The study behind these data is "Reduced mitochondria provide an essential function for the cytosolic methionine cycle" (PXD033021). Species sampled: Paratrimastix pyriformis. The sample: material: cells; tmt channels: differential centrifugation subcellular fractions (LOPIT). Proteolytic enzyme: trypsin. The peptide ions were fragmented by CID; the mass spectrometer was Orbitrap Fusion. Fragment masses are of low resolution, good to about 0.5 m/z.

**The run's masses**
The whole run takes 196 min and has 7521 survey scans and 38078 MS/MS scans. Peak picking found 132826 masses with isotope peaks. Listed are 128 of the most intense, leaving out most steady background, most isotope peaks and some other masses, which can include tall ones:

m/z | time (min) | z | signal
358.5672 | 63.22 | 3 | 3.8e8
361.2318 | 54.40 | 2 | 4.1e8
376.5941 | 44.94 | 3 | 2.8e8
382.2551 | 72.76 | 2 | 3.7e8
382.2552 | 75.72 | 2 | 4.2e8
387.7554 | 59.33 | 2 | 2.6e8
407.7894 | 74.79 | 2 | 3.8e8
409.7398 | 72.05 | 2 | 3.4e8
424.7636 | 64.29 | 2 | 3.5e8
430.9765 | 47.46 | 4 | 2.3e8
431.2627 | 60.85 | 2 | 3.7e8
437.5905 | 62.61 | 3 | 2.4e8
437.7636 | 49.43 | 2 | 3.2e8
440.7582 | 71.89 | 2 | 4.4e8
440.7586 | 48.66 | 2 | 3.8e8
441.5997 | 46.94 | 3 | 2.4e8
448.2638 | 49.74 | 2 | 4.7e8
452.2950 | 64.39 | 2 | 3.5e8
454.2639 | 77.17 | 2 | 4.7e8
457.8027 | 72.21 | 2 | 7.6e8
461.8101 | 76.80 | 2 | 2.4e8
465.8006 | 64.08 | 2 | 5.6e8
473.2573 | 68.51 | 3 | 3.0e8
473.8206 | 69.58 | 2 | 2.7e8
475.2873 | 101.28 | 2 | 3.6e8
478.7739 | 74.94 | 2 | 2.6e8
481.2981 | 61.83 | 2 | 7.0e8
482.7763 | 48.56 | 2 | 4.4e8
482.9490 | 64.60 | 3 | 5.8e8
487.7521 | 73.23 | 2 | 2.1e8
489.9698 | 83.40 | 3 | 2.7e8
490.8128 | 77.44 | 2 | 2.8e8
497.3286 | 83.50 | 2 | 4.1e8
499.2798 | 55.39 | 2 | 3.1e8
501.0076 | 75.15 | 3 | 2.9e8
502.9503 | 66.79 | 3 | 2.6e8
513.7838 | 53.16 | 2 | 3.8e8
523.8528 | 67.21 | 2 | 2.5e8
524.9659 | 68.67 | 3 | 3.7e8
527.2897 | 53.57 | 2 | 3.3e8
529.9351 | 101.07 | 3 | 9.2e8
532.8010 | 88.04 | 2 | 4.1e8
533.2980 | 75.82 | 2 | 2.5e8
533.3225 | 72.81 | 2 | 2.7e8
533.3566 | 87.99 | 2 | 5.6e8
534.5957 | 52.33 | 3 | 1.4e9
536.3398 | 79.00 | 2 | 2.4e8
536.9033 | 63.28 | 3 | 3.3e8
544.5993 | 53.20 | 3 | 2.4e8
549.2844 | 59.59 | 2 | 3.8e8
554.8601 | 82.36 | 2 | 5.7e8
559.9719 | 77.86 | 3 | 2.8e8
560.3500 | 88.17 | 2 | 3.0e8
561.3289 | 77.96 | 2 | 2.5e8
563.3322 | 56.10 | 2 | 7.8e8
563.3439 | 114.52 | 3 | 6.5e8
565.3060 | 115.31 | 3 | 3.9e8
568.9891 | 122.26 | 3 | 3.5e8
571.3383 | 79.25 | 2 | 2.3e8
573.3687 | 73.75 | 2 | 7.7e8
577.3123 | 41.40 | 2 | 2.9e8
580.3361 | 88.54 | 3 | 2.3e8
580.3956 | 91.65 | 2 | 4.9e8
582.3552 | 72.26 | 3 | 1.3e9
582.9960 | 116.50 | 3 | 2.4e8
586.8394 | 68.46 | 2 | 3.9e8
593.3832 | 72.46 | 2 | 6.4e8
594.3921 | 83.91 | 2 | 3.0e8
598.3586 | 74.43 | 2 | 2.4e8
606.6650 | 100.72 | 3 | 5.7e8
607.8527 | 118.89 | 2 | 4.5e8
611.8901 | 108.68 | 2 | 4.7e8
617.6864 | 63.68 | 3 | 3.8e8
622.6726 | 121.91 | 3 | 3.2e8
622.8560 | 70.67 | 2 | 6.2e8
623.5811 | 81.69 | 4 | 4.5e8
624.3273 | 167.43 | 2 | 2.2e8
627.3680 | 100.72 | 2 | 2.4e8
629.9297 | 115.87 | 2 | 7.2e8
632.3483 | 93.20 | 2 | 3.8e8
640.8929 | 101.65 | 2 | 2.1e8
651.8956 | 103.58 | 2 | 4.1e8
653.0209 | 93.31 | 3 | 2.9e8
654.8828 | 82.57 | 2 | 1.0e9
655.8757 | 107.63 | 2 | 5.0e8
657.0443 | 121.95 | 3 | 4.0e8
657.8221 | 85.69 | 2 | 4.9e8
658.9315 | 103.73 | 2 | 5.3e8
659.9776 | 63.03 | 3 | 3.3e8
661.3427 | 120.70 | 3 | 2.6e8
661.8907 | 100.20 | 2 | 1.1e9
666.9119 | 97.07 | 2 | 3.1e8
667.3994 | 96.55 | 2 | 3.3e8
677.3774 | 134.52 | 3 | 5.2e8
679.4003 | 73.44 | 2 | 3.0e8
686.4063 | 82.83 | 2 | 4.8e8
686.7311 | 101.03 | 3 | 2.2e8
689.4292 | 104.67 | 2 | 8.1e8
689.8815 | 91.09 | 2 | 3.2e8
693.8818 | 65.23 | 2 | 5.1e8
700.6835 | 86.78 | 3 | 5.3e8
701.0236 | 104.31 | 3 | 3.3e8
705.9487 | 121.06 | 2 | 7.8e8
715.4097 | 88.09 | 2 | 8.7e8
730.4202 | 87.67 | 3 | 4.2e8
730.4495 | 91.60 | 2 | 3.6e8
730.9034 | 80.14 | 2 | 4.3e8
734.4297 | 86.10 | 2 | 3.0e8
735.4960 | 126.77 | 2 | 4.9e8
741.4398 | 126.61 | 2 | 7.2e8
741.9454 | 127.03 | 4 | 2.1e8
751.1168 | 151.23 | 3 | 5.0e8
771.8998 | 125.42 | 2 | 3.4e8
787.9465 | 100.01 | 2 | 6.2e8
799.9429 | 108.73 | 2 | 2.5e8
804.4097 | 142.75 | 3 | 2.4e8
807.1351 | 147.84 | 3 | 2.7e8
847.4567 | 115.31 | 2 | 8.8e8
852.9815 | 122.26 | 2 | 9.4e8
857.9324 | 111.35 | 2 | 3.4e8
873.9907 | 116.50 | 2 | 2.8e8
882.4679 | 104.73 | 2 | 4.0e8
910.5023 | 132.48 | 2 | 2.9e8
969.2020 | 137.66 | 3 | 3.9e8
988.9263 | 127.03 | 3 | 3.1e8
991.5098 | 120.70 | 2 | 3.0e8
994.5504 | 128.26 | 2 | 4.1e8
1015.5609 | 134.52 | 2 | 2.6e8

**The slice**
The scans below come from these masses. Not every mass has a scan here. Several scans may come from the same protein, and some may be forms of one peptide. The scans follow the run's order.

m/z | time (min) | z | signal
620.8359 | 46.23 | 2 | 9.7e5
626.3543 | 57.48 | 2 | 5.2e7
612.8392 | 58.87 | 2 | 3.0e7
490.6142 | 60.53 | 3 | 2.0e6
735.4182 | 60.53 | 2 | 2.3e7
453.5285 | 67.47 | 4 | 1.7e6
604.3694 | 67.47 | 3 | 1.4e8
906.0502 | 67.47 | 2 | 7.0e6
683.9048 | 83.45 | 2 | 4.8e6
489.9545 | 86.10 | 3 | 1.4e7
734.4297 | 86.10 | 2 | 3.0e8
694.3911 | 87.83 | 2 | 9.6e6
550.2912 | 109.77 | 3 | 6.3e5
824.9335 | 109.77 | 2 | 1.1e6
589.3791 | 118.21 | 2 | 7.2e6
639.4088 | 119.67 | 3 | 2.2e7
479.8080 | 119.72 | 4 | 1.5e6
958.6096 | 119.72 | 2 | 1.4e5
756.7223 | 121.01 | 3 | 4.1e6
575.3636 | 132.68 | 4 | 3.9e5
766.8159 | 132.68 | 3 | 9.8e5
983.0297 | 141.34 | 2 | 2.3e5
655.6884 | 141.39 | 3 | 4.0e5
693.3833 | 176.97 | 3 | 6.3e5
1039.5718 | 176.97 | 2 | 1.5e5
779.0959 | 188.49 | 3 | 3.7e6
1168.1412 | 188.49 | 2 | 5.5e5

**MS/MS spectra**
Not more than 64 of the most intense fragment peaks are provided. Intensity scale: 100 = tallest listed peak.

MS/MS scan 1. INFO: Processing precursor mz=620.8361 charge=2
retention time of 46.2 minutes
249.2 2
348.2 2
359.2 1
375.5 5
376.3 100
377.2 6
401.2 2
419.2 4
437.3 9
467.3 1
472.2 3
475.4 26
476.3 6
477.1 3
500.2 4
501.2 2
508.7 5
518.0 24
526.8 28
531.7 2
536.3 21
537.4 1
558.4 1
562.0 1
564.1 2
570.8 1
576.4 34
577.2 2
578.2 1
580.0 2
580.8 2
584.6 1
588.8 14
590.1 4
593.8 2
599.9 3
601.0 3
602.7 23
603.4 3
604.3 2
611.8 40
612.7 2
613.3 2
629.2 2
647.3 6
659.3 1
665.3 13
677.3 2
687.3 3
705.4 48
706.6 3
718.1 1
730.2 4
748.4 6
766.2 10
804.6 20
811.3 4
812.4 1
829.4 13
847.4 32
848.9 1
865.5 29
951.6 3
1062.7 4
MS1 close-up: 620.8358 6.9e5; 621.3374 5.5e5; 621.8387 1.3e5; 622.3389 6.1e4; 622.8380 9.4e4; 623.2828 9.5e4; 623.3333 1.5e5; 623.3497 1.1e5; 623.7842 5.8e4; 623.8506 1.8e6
Possible sequences: {"TSTM[Oxidation]VETVK[TMT6plex]": "99%"}
From: Histone H2A (PAPYR_2295, A0ABQ8UQ26)
Annotated peaks:
m/z 376.3: y1
m/z 475.4: y2
m/z 576.4: y3
m/z 705.4: y4
m/z 804.6: y5
m/z 951.6: y6
m/z 526.8: y7^2
m/z 437.3: b4
m/z 536.3: b5
m/z 665.3: b6
m/z 766.2: b7
m/z 865.5: b8
m/z 518.0: y7-H2O^2
m/z 419.2: b4-H2O
m/z 647.3: b6-H2O
m/z 748.4: b7-H2O
m/z 847.4: b8-H2O
m/z 611.8: precursor-H2O^2
m/z 377.2: y1 13C
m/z 537.4: b5 13C
m/z 577.2: y3 13C
m/z 706.6: y4 13C

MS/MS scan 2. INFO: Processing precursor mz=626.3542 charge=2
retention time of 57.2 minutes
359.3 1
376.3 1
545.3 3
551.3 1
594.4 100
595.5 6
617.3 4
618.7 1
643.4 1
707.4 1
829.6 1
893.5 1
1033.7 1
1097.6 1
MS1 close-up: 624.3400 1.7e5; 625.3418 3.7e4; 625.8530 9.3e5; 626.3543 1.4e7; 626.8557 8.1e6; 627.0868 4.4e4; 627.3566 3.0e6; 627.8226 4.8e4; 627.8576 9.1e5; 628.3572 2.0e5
Possible sequences: {"[TMT6plex]-EGEAM[Oxidation]LK[TMT6plex]": "90%"}
From: Histone H2A (PAPYR_2295, A0ABQ8UQ26)
Annotated peaks:
m/z 376.3: y1
m/z 545.3: b3
m/z 617.3: precursor-H2O^2

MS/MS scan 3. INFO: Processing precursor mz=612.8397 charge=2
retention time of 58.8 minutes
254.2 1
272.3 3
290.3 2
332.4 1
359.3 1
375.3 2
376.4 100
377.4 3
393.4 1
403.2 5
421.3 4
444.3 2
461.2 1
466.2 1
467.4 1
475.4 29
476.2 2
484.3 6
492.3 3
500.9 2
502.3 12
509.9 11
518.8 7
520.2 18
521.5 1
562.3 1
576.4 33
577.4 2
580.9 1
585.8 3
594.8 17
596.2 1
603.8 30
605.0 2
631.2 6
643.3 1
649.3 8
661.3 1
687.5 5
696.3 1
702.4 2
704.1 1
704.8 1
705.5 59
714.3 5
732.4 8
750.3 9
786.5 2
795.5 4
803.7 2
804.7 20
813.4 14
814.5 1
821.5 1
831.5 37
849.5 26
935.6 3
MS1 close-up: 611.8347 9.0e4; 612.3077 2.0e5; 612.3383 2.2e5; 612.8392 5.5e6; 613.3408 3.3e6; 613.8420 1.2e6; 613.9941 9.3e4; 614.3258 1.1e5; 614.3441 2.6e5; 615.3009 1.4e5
Against scan 1, the neutral mass is about 15.99 Da lighter. Recurring here: that scan's y1, y2, y3, y4 and y5. Shifted by that mass: scan 1's b4 to 421.3, b5 to 520.2, b6 to 649.3, b7 to 750.3, b8 to 849.5.
Possible sequences: {"TSTMVETVK[TMT6plex]": "99%"}
From: Histone H2A (PAPYR_2295, A0ABQ8UQ26)
Annotated peaks:
m/z 376.4: y1
m/z 475.4: y2
m/z 576.4: y3
m/z 705.5: y4
m/z 804.7: y5
m/z 935.6: y6
m/z 518.8: y7^2
m/z 290.3: b3
m/z 421.3: b4
m/z 520.2: b5
m/z 649.3: b6
m/z 750.3: b7
m/z 849.5: b8
m/z 687.5: y4-H2O
m/z 509.9: y7-H2O^2
m/z 272.3: b3-H2O
m/z 403.2: b4-H2O
m/z 502.3: b5-H2O
m/z 631.2: b6-H2O
m/z 732.4: b7-H2O
m/z 831.5: b8-H2O
m/z 492.3: a5
m/z 603.8: precursor-H2O^2
m/z 377.4: y1 13C
m/z 577.4: y3 13C

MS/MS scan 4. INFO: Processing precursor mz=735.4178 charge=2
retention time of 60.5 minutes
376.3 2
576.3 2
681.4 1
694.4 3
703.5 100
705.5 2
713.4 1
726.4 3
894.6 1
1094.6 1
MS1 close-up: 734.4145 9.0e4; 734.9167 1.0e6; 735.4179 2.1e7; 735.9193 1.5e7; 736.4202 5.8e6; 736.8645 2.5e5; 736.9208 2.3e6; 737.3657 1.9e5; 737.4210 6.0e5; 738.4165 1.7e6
Against scan 1, the neutral mass is about 229.16 Da heavier. Recurring here: scan 1's y1 and y4. Moved by the same mass: scan 1's b6 to 894.6, b8 to 1094.6.
Possible sequences: {"[TMT6plex]-TSTM[Oxidation]VETVK[TMT6plex]": "90%"}
From: Histone H2A (PAPYR_2295, A0ABQ8UQ26)
Annotated peaks:
m/z 376.3: y1
m/z 705.5: y4
m/z 894.6: b6
m/z 1094.6: b8
m/z 726.4: precursor-H2O^2

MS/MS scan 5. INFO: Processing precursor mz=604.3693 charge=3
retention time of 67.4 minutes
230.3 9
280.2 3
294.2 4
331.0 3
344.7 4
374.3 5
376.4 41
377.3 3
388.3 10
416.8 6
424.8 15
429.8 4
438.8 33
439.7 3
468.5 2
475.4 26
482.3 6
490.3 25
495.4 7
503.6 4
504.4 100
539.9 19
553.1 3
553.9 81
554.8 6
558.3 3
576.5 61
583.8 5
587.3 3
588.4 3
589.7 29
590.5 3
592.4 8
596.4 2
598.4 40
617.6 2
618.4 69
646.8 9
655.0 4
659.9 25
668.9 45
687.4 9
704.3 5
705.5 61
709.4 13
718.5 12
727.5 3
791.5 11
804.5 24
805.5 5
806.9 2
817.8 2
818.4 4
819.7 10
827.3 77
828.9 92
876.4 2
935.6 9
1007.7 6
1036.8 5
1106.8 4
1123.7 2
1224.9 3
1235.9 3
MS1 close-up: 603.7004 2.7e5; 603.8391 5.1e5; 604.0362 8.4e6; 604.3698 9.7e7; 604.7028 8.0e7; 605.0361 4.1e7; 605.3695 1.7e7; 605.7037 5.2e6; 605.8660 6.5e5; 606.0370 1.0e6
Against scan 3, the neutral mass is about 586.42 Da heavier. Shared peaks include that scan's y1, y2, y3, y4, y5 and y6. Shifted by that mass: that scan's b4 to 1007.7 (b5 here), b5 to 1106.8 (b6 here), b6 to 1235.9 (b7 here).
Possible sequences: {"[TMT6plex]-K[TMT6plex]TSTMVETVK[TMT6plex]": "99%"}
From: Histone H2A (PAPYR_2295, A0ABQ8UQ26)
Annotated peaks:
m/z 376.4: y1
m/z 475.4: y2
m/z 576.5: y3
m/z 705.5: y4
m/z 804.5: y5
m/z 935.6: y6
m/z 468.5: y6^2
m/z 1036.8: y7
m/z 1123.7: y8
m/z 294.2: b1^2
m/z 388.3: b3^2
m/z 438.8: b4^2
m/z 1007.7: b5
m/z 504.4: b5^2
m/z 1106.8: b6
m/z 553.9: b6^2
m/z 1235.9: b7
m/z 618.4: b7^2
m/z 668.9: b8^2
m/z 718.5: b9^2
m/z 495.4: b5-H2O^2
m/z 659.9: b8-H2O^2
m/z 709.4: b9-H2O^2
m/z 598.4: precursor-H2O^3
m/z 377.3: y1 13C
m/z 805.5: y5 13C

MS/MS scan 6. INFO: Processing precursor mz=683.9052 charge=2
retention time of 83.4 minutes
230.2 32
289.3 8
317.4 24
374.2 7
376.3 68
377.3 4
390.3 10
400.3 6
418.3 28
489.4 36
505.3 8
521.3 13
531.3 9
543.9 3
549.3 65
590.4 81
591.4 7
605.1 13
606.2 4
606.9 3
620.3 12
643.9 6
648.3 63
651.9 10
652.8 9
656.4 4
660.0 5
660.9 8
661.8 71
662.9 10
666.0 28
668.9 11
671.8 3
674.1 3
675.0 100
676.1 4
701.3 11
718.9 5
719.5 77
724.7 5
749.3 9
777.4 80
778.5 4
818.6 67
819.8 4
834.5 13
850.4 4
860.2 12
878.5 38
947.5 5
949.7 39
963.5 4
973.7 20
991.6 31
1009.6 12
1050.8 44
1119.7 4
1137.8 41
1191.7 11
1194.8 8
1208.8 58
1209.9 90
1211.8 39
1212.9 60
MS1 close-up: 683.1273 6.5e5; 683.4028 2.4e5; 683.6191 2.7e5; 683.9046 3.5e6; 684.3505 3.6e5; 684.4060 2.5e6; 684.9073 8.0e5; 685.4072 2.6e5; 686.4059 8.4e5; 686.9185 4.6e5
Possible sequences: {"[TMT6plex]-STMVETLK[TMT6plex]": "99%"}
From: a variant or close relative of Histone H2A (PAPYR_2295, A0ABQ8UQ26)
Annotated peaks:
m/z 376.3: y1
m/z 489.4: y2
m/z 590.4: y3
m/z 719.5: y4
m/z 818.6: y5
m/z 949.7: y6
m/z 1050.8: y7
m/z 317.4: b1
m/z 418.3: b2
m/z 549.3: b3
m/z 648.3: b4
m/z 777.4: b5
m/z 878.5: b6
m/z 991.6: b7
m/z 400.3: b2-H2O
m/z 531.3: b3-H2O
m/z 289.3: a1
m/z 390.3: a2
m/z 521.3: a3
m/z 963.5: a7
m/z 675.0: precursor-H2O^2
m/z 377.3: y1 13C
m/z 591.4: y3 13C
m/z 778.5: b5 13C

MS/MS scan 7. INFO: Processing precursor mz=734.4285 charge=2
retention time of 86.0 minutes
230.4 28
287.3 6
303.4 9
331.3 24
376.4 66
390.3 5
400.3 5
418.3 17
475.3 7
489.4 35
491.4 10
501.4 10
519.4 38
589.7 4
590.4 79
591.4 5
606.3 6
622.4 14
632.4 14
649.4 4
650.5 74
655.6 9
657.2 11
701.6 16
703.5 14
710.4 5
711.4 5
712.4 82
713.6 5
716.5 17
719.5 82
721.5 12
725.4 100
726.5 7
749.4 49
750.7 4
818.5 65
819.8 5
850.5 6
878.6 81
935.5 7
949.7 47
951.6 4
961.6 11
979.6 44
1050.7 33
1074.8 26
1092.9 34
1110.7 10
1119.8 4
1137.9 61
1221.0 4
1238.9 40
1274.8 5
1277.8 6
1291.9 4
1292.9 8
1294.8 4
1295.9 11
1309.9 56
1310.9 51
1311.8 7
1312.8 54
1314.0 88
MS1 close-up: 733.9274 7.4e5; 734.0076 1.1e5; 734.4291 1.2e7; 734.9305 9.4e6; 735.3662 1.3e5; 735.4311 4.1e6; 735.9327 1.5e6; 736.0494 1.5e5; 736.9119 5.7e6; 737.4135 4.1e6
Relative to scan 6, this peptide measures about 101.05 Da heavier. Shared peaks include that scan's y1, y2, y3, y4, y5, y6 and y7. Moved by the same mass: scan 6's b1 to 418.3 (b2 here), b2 to 519.4 (b3 here), b3 to 650.5 (b4 here), b4 to 749.4 (b5 here), b5 to 878.6 (b6 here).
Possible sequences: {"[TMT6plex]-TSTMVETLK[TMT6plex]": "99%"}
From: a variant or close relative of Histone H2A (PAPYR_2295, A0ABQ8UQ26)
Annotated peaks:
m/z 376.4: y1
m/z 489.4: y2
m/z 590.4: y3
m/z 719.5: y4
m/z 818.5: y5
m/z 949.7: y6
m/z 475.3: y6^2
m/z 1050.7: y7
m/z 1137.9: y8
m/z 331.3: b1
m/z 418.3: b2
m/z 519.4: b3
m/z 650.5: b4
m/z 749.4: b5
m/z 878.6: b6
m/z 979.6: b7
m/z 701.6: y4-H2O
m/z 1119.8: y8-H2O
m/z 400.3: b2-H2O
m/z 501.4: b3-H2O
m/z 632.4: b4-H2O
m/z 961.6: b7-H2O
m/z 1074.8: b8-H2O
m/z 303.4: a1
m/z 390.3: a2
m/z 491.4: a3
m/z 622.4: a4
m/z 721.5: a5
m/z 951.6: a7
m/z 725.4: precursor-H2O^2
m/z 591.4: y3 13C

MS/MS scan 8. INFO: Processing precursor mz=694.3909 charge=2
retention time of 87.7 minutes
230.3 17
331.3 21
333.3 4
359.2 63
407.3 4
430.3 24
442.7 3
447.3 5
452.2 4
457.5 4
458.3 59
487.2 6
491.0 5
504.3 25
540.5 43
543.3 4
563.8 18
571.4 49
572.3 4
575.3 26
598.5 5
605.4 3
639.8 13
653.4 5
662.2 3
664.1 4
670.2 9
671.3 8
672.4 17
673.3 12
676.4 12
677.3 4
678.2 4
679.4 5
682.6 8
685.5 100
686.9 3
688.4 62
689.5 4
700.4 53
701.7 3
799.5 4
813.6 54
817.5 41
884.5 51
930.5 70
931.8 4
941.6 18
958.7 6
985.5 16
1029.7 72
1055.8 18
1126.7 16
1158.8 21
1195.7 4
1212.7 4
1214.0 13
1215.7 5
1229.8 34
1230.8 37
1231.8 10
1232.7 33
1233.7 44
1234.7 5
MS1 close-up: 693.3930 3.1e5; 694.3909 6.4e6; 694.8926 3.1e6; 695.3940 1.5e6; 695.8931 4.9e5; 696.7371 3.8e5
Possible sequences: {"[TMT6plex]-EVLELAGNASR": "99%"}
From: Histone H2A (PAPYR_2295, A0ABQ8UQ26)
Annotated peaks:
m/z 333.3: y3
m/z 447.3: y4
m/z 504.3: y5
m/z 575.3: y6
m/z 688.4: y7
m/z 817.5: y8
m/z 930.5: y9
m/z 1029.7: y10
m/z 359.2: b1
m/z 458.3: b2
m/z 571.4: b3
m/z 700.4: b4
m/z 813.6: b5
m/z 884.5: b6
m/z 941.6: b7
m/z 1055.8: b8
m/z 1126.7: b9
m/z 487.2: y5-NH3
m/z 799.5: y8-H2O
m/z 1195.7: b10-H2O
m/z 331.3: a1
m/z 543.3: a3
m/z 672.4: a4
m/z 430.3: y4-NH3 or a2
m/z 685.5: precursor-H2O^2
m/z 572.3: b3 13C
m/z 689.5: y7 13C

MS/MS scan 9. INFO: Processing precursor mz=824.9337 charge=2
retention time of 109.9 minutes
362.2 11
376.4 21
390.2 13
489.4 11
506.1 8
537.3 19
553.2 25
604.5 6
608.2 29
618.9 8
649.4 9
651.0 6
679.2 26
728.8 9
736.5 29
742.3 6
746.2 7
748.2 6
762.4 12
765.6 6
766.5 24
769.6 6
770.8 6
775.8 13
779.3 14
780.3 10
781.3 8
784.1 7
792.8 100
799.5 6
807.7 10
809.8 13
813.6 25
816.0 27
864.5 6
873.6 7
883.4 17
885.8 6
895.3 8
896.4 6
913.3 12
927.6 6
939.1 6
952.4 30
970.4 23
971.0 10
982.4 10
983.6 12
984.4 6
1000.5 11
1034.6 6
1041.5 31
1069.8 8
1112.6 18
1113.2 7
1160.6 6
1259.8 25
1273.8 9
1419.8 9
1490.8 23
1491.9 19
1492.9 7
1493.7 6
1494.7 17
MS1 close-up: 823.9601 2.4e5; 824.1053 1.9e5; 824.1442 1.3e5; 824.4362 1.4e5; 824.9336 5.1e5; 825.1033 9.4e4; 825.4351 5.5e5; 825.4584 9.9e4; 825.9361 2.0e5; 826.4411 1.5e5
Possible sequences: {"[TMT6plex]-C[Carbamidomethyl]FAASFSC[Carbamidomethyl]LK[TMT6plex]": "99%"}
From: Uncharacterized protein (PAPYR_3124, A0ABQ8UMV0)
Annotated peaks:
m/z 376.4: y1
m/z 489.4: y2
m/z 649.4: y3
m/z 736.5: y4
m/z 883.4: y5
m/z 970.4: y6
m/z 1041.5: y7
m/z 1112.6: y8
m/z 1259.8: y9
m/z 390.2: b1
m/z 537.3: b2
m/z 608.2: b3
m/z 679.2: b4
m/z 766.5: b5
m/z 913.3: b6
m/z 1000.5: b7
m/z 1160.6: b8
m/z 1273.8: b9
m/z 952.4: y6-H2O
m/z 748.2: b5-H2O
m/z 895.3: b6-H2O
m/z 982.4: b7-H2O
m/z 362.2: a1
m/z 816.0: precursor-H2O^2

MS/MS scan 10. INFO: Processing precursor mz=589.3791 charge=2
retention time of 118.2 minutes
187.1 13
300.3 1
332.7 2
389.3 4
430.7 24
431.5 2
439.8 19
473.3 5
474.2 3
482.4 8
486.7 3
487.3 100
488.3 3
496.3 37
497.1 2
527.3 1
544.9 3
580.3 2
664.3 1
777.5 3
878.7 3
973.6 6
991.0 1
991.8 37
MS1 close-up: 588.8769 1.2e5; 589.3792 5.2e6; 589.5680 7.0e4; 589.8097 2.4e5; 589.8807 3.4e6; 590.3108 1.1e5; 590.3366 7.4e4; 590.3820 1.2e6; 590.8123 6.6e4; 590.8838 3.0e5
Possible sequences: {"[TMT6plex]-LLAHITIPA": "99%"}
From: Histone H2A (PAPYR_2295, A0ABQ8UQ26)
Annotated peaks:
m/z 187.1: y2
m/z 300.3: y3
m/z 664.3: b4
m/z 777.5: b5
m/z 389.3: b5^2
m/z 878.7: b6
m/z 439.8: b6^2
m/z 991.8: b7
m/z 544.9: b8^2
m/z 430.7: b6-H2O^2
m/z 973.6: b7-H2O
m/z 487.3: b7-H2O^2
m/z 496.3: b7^2 or y5-H2O
m/z 580.3: precursor-H2O^2

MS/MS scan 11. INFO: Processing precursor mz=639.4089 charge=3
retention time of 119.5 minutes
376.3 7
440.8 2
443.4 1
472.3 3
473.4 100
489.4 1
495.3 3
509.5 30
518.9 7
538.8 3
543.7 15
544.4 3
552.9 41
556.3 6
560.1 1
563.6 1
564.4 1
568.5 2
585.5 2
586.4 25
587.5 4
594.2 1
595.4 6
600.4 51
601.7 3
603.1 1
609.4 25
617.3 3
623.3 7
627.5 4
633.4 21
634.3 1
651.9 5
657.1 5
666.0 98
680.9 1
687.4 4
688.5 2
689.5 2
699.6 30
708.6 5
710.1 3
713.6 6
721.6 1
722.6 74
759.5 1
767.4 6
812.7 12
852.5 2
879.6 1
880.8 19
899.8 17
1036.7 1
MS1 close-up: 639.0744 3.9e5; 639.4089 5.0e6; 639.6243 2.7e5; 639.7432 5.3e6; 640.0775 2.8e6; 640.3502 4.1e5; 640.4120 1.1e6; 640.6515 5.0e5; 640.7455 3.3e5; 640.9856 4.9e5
Possible sequences: {"[TMT6plex]-GGVLPNIHSILLPK[TMT6plex]": "99%"}
From: Histone H2A (PAPYR_2295, A0ABQ8UQ26)
Annotated peaks:
m/z 376.3: y1
m/z 473.4: y2
m/z 586.4: y3
m/z 699.6: y4
m/z 812.7: y5
m/z 899.8: y6
m/z 518.9: y7^2
m/z 556.3: b4
m/z 767.4: b6
m/z 880.8: b7
m/z 440.8: b7^2
m/z 509.5: b8^2
m/z 552.9: b9^2
m/z 609.4: b10^2
m/z 666.0: b11^2
m/z 722.6: b12^2
m/z 600.4: b10-H2O^2
m/z 713.6: b12-H2O^2
m/z 587.5: y3 13C

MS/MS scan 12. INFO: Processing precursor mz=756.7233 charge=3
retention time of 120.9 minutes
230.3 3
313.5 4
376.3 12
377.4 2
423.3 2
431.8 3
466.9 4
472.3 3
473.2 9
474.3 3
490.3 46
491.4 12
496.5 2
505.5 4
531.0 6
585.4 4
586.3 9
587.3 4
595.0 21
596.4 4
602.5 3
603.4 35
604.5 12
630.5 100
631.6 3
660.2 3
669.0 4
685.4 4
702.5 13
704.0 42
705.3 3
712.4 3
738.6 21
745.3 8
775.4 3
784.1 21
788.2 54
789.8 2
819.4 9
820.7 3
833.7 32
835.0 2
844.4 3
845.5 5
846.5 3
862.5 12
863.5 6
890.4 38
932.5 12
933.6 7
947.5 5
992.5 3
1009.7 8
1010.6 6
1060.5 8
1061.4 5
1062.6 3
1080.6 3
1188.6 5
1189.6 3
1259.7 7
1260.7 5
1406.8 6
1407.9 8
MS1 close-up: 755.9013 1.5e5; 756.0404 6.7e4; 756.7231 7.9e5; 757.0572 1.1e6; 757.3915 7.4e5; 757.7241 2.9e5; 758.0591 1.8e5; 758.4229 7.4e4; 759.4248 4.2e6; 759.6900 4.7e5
Possible sequences: {"[TMT6plex]-ADC[Carbamidomethyl]DQIQQAFC[Carbamidomethyl]VINK[TMT6plex]": "99%"}
From: Uncharacterized protein (PAPYR_3124, A0ABQ8UMV0)
Annotated peaks:
m/z 376.3: y1
m/z 490.3: y2
m/z 603.4: y3
m/z 702.5: y4
m/z 862.5: y5
m/z 431.8: y5^2
m/z 1009.7: y6
m/z 505.5: y6^2
m/z 1080.6: y7
m/z 669.0: y9^2
m/z 819.4: b5
m/z 932.5: b6
m/z 1060.5: b7
m/z 531.0: b7^2
m/z 1188.6: b8
m/z 595.0: b8^2
m/z 1259.7: b9
m/z 630.5: b9^2
m/z 1406.8: b10
m/z 704.0: b10^2
m/z 784.1: b11^2
m/z 833.7: b12^2
m/z 890.4: b13^2
m/z 472.3: y2-H2O
m/z 473.2: y2-NH3
m/z 585.4: y3-H2O
m/z 845.5: y5-NH3
m/z 377.4: y1 13C
m/z 474.3: y2-NH3 13C
m/z 491.4: y2 13C
m/z 604.5: y3 13C
m/z 846.5: y5-NH3 13C
m/z 863.5: y5 13C
m/z 933.6: b6 13C
m/z 1010.6: y6 13C
m/z 1061.4: b7 13C
m/z 1189.6: b8 13C
m/z 1260.7: b9 13C

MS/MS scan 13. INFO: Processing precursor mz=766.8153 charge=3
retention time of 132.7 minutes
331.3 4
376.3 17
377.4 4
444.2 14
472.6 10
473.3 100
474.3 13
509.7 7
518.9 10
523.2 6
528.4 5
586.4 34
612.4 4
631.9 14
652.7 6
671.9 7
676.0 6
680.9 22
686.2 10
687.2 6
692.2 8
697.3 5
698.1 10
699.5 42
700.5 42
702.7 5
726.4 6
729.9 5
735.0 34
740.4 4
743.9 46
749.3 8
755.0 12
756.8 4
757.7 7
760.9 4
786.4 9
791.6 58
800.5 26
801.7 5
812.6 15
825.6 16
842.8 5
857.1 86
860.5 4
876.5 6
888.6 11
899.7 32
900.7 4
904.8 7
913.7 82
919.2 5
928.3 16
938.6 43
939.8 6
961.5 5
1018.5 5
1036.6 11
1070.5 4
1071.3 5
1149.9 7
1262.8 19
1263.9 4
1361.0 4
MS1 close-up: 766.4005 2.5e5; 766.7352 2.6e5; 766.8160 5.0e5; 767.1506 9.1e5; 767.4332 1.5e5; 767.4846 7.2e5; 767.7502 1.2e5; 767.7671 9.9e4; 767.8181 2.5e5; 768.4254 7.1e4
Relative to scan 11, the neutral mass is about 382.22 Da heavier. Recurring here: scan 11's y1, y2, y3, y4, y5 and y6. Shifted by that mass, divided by the ion's charge: that scan's b4 to 938.6 (b8 here), b7 to 1262.8 (b11 here), b7^2 to 631.9 (b11^2 here), b8^2 to 700.5 (b12^2 here), b9^2 to 743.9 (b13^2 here).
Possible sequences: {"[TMT6plex]-TIPAGGVLPNIHSILLPK[TMT6plex]": "99%"}
From: Histone H2A (PAPYR_2295, A0ABQ8UQ26)
Annotated peaks:
m/z 376.3: y1
m/z 473.3: y2
m/z 586.4: y3
m/z 699.5: y4
m/z 812.6: y5
m/z 899.7: y6
m/z 1036.6: y7
m/z 680.9: y10^2
m/z 928.3: y16^2
m/z 331.3: b1
m/z 444.2: b2
m/z 612.4: b4
m/z 726.4: b6
m/z 825.6: b7
m/z 938.6: b8
m/z 1262.8: b11
m/z 631.9: b11^2
m/z 700.5: b12^2
m/z 743.9: b13^2
m/z 800.5: b14^2
m/z 857.1: b15^2
m/z 913.7: b16^2
m/z 671.9: y10-H2O^2
m/z 919.2: y16-H2O^2
m/z 735.0: b13-H2O^2
m/z 791.6: b14-H2O^2
m/z 377.4: y1 13C
m/z 474.3: y2 13C
m/z 900.7: y6 13C
m/z 939.8: b8 13C

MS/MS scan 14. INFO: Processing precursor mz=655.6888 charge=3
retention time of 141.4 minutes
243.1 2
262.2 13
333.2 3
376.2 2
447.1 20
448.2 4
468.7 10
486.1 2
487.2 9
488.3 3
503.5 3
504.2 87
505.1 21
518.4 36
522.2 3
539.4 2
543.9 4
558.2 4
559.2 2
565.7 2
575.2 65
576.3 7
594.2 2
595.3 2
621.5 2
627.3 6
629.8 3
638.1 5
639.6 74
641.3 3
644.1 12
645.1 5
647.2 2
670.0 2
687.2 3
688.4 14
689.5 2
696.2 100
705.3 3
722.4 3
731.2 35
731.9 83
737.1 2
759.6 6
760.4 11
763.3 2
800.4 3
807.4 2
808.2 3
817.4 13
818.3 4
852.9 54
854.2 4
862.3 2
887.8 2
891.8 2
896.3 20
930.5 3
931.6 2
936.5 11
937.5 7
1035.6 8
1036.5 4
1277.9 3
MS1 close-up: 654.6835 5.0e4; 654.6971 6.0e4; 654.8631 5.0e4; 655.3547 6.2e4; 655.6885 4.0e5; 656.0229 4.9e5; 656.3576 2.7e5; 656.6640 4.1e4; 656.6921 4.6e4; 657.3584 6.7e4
Against scan 8, this peptide measures about 577.28 Da heavier. The peaks in common include that scan's y3, y4, y5, y6, y7, y8 and y9. Moved by the same mass: that scan's b1 to 936.5 (b6 here), b2 to 1035.6 (b7 here).
Possible sequences: {"[TMT6plex]-EYLTAEVLELAGNASR": "99%"}
From: Histone H2A (PAPYR_2295, A0ABQ8UQ26)
Annotated peaks:
m/z 262.2: y2
m/z 333.2: y3
m/z 447.1: y4
m/z 504.2: y5
m/z 575.2: y6
m/z 688.4: y7
m/z 817.4: y8
m/z 930.5: y9
m/z 522.2: b2
m/z 807.4: b5
m/z 936.5: b6
m/z 468.7: b6^2
m/z 1035.6: b7
m/z 518.4: b7^2
m/z 639.6: b9^2
m/z 696.2: b10^2
m/z 731.9: b11^2
m/z 760.4: b12^2
m/z 852.9: b14^2
m/z 896.3: b15^2
m/z 487.2: y5-NH3
m/z 558.2: y6-NH3
m/z 448.2: y4 13C
m/z 488.3: y5-NH3 13C
m/z 505.1: y5 13C
m/z 576.3: y6 13C
m/z 689.5: y7 13C
m/z 818.3: y8 13C
m/z 937.5: b6 13C
m/z 1036.5: b7 13C

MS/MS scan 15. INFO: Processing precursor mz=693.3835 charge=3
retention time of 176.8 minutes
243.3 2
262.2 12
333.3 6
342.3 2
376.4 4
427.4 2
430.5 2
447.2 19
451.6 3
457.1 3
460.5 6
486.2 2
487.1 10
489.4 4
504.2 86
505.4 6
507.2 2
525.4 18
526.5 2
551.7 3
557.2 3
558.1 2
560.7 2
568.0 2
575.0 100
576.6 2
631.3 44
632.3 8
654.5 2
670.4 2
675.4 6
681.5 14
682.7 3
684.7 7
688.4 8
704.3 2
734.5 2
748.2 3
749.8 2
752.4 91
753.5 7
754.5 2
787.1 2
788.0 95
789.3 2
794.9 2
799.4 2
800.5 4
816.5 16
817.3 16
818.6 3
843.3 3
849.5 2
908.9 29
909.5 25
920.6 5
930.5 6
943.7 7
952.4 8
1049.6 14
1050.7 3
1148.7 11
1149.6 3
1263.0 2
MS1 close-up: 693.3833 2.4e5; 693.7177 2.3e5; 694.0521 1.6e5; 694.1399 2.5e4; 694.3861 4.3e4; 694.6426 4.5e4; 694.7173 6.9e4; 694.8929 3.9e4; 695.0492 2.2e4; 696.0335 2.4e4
Compared with scan 14, the neutral mass is about 113.08 Da heavier. Shared peaks include that scan's y2, y3, y4, y5, y7, y8 and y9. Shifted by that mass, divided by the ion's charge: that scan's b5 to 920.6 (b6 here), b6 to 1049.6 (b7 here), b6^2 to 525.4 (b7^2 here), b7 to 1148.7 (b8 here), b7^2 to 575.0 (b8^2 here).
Possible sequences: {"[TMT6plex]-LEYLTAEVLELAGNASR": "99%"}
From: Histone H2A (PAPYR_2295, A0ABQ8UQ26)
Annotated peaks:
m/z 262.2: y2
m/z 333.3: y3
m/z 447.2: y4
m/z 504.2: y5
m/z 688.4: y7
m/z 817.3: y8
m/z 930.5: y9
m/z 748.2: b4
m/z 849.5: b5
m/z 920.6: b6
m/z 1049.6: b7
m/z 525.4: b7^2
m/z 1148.7: b8
m/z 575.0: b8^2
m/z 631.3: b9^2
m/z 752.4: b11^2
m/z 788.0: b12^2
m/z 816.5: b13^2
m/z 908.9: b15^2
m/z 952.4: b16^2
m/z 487.1: y5-NH3
m/z 557.2: y6-H2O
m/z 670.4: y7-H2O
m/z 799.4: y8-H2O
m/z 943.7: b16-H2O^2
m/z 505.4: y5 13C
m/z 1050.7: b7 13C
m/z 1149.6: b8 13C

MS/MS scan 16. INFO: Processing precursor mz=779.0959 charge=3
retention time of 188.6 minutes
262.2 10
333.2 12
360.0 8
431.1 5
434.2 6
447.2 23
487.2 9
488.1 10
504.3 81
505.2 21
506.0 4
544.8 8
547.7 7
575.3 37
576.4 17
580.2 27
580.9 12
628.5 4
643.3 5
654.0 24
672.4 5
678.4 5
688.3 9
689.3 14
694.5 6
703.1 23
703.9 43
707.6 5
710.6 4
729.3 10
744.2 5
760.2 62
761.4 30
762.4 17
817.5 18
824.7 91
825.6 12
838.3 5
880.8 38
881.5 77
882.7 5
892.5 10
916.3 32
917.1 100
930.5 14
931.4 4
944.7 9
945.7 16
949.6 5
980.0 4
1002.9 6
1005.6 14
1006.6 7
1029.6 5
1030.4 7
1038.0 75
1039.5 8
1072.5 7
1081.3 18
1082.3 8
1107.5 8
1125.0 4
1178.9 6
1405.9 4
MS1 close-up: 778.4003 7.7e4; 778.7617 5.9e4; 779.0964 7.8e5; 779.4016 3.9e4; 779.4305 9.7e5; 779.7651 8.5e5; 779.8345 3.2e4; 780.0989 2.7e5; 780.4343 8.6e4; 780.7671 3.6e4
Against scan 15, this peptide measures about 257.14 Da heavier. The peaks in common include that scan's y2, y3, y4, y5, y7, y8 and y9. Moved by the same mass, divided by the ion's charge: scan 15's b4 to 1005.6 (b7 here), b7^2 to 654.0 (b10^2 here), b8 to 1405.9 (b11 here), b9^2 to 760.2 (b12^2 here), b11^2 to 880.8 (b14^2 here).
Possible sequences: {"[TMT6plex]-SAVLEYLTAEVLELAGNASR": "99%"}
From: Histone H2A (PAPYR_2295, A0ABQ8UQ26)
Annotated peaks:
m/z 262.2: y2
m/z 333.2: y3
m/z 447.2: y4
m/z 504.3: y5
m/z 575.3: y6
m/z 688.3: y7
m/z 817.5: y8
m/z 930.5: y9
m/z 1029.6: y10
m/z 580.2: y11^2
m/z 729.3: b5
m/z 892.5: b6
m/z 1005.6: b7
m/z 654.0: b10^2
m/z 1405.9: b11
m/z 760.2: b12^2
m/z 824.7: b13^2
m/z 880.8: b14^2
m/z 916.3: b15^2
m/z 1038.0: b18^2
m/z 1081.3: b19^2
m/z 694.5: b11-H2O^2
m/z 487.2: b3 or y5-NH3
m/z 505.2: y5 13C
m/z 576.4: y6 13C
m/z 931.4: y9 13C
m/z 1006.6: b7 13C

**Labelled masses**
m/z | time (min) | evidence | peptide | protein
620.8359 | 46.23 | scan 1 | TSTM[Oxidation]VETVK[TMT6plex] | Histone H2A (A0ABQ8UQ26)
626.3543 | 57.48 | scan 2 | [TMT6plex]-EGEAM[Oxidation]LK[TMT6plex] | Histone H2A (A0ABQ8UQ26)
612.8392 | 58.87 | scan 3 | TSTMVETVK[TMT6plex] | Histone H2A (A0ABQ8UQ26)
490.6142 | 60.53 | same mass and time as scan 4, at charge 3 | [TMT6plex]-TSTM[Oxidation]VETVK[TMT6plex] | Histone H2A (A0ABQ8UQ26)
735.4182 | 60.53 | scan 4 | [TMT6plex]-TSTM[Oxidation]VETVK[TMT6plex] | Histone H2A (A0ABQ8UQ26)
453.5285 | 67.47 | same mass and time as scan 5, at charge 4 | [TMT6plex]-K[TMT6plex]TSTMVETVK[TMT6plex] | Histone H2A (A0ABQ8UQ26)
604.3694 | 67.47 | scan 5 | [TMT6plex]-K[TMT6plex]TSTMVETVK[TMT6plex] | Histone H2A (A0ABQ8UQ26)
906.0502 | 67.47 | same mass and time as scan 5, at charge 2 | [TMT6plex]-K[TMT6plex]TSTMVETVK[TMT6plex] | Histone H2A (A0ABQ8UQ26)
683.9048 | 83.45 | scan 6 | [TMT6plex]-STMVETLK[TMT6plex] | a variant or close relative of Histone H2A (A0ABQ8UQ26)
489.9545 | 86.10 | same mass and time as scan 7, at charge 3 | [TMT6plex]-TSTMVETLK[TMT6plex] | a variant or close relative of Histone H2A (A0ABQ8UQ26)
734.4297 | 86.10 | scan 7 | [TMT6plex]-TSTMVETLK[TMT6plex] | a variant or close relative of Histone H2A (A0ABQ8UQ26)
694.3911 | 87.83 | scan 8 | [TMT6plex]-EVLELAGNASR | Histone H2A (A0ABQ8UQ26)
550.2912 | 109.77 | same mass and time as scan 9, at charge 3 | [TMT6plex]-C[Carbamidomethyl]FAASFSC[Carbamidomethyl]LK[TMT6plex] | Uncharacterized protein (A0ABQ8UMV0)
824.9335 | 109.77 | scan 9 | [TMT6plex]-C[Carbamidomethyl]FAASFSC[Carbamidomethyl]LK[TMT6plex] | Uncharacterized protein (A0ABQ8UMV0)
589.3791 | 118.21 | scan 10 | [TMT6plex]-LLAHITIPA | Histone H2A (A0ABQ8UQ26)
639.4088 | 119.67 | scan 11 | [TMT6plex]-GGVLPNIHSILLPK[TMT6plex] | Histone H2A (A0ABQ8UQ26)
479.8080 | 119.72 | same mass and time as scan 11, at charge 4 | [TMT6plex]-GGVLPNIHSILLPK[TMT6plex] | Histone H2A (A0ABQ8UQ26)
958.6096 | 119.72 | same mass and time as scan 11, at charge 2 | [TMT6plex]-GGVLPNIHSILLPK[TMT6plex] | Histone H2A (A0ABQ8UQ26)
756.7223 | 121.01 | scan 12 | [TMT6plex]-ADC[Carbamidomethyl]DQIQQAFC[Carbamidomethyl]VINK[TMT6plex] | Uncharacterized protein (A0ABQ8UMV0)
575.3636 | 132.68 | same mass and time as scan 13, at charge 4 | [TMT6plex]-TIPAGGVLPNIHSILLPK[TMT6plex] | Histone H2A (A0ABQ8UQ26)
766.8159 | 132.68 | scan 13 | [TMT6plex]-TIPAGGVLPNIHSILLPK[TMT6plex] | Histone H2A (A0ABQ8UQ26)
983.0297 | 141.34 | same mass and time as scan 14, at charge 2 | [TMT6plex]-EYLTAEVLELAGNASR | Histone H2A (A0ABQ8UQ26)
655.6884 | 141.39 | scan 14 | [TMT6plex]-EYLTAEVLELAGNASR | Histone H2A (A0ABQ8UQ26)
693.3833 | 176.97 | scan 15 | [TMT6plex]-LEYLTAEVLELAGNASR | Histone H2A (A0ABQ8UQ26)
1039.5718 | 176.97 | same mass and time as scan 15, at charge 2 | [TMT6plex]-LEYLTAEVLELAGNASR | Histone H2A (A0ABQ8UQ26)
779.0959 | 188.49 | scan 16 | [TMT6plex]-SAVLEYLTAEVLELAGNASR | Histone H2A (A0ABQ8UQ26)
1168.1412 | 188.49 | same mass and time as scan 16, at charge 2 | [TMT6plex]-SAVLEYLTAEVLELAGNASR | Histone H2A (A0ABQ8UQ26)

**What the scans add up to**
- Scans 1, 2, 3, 4, 5, 6, 7, 8, 10, 11, 13, 14, 15 and 16: 12 peptides of Histone H2A (PAPYR_2295, A0ABQ8UQ26) or of its close relatives.
- Scans 9 and 12: 2 peptides of Uncharacterized protein (PAPYR_3124, A0ABQ8UMV0). These scans cover residues 17-31 and 48-57 of its 130 residues.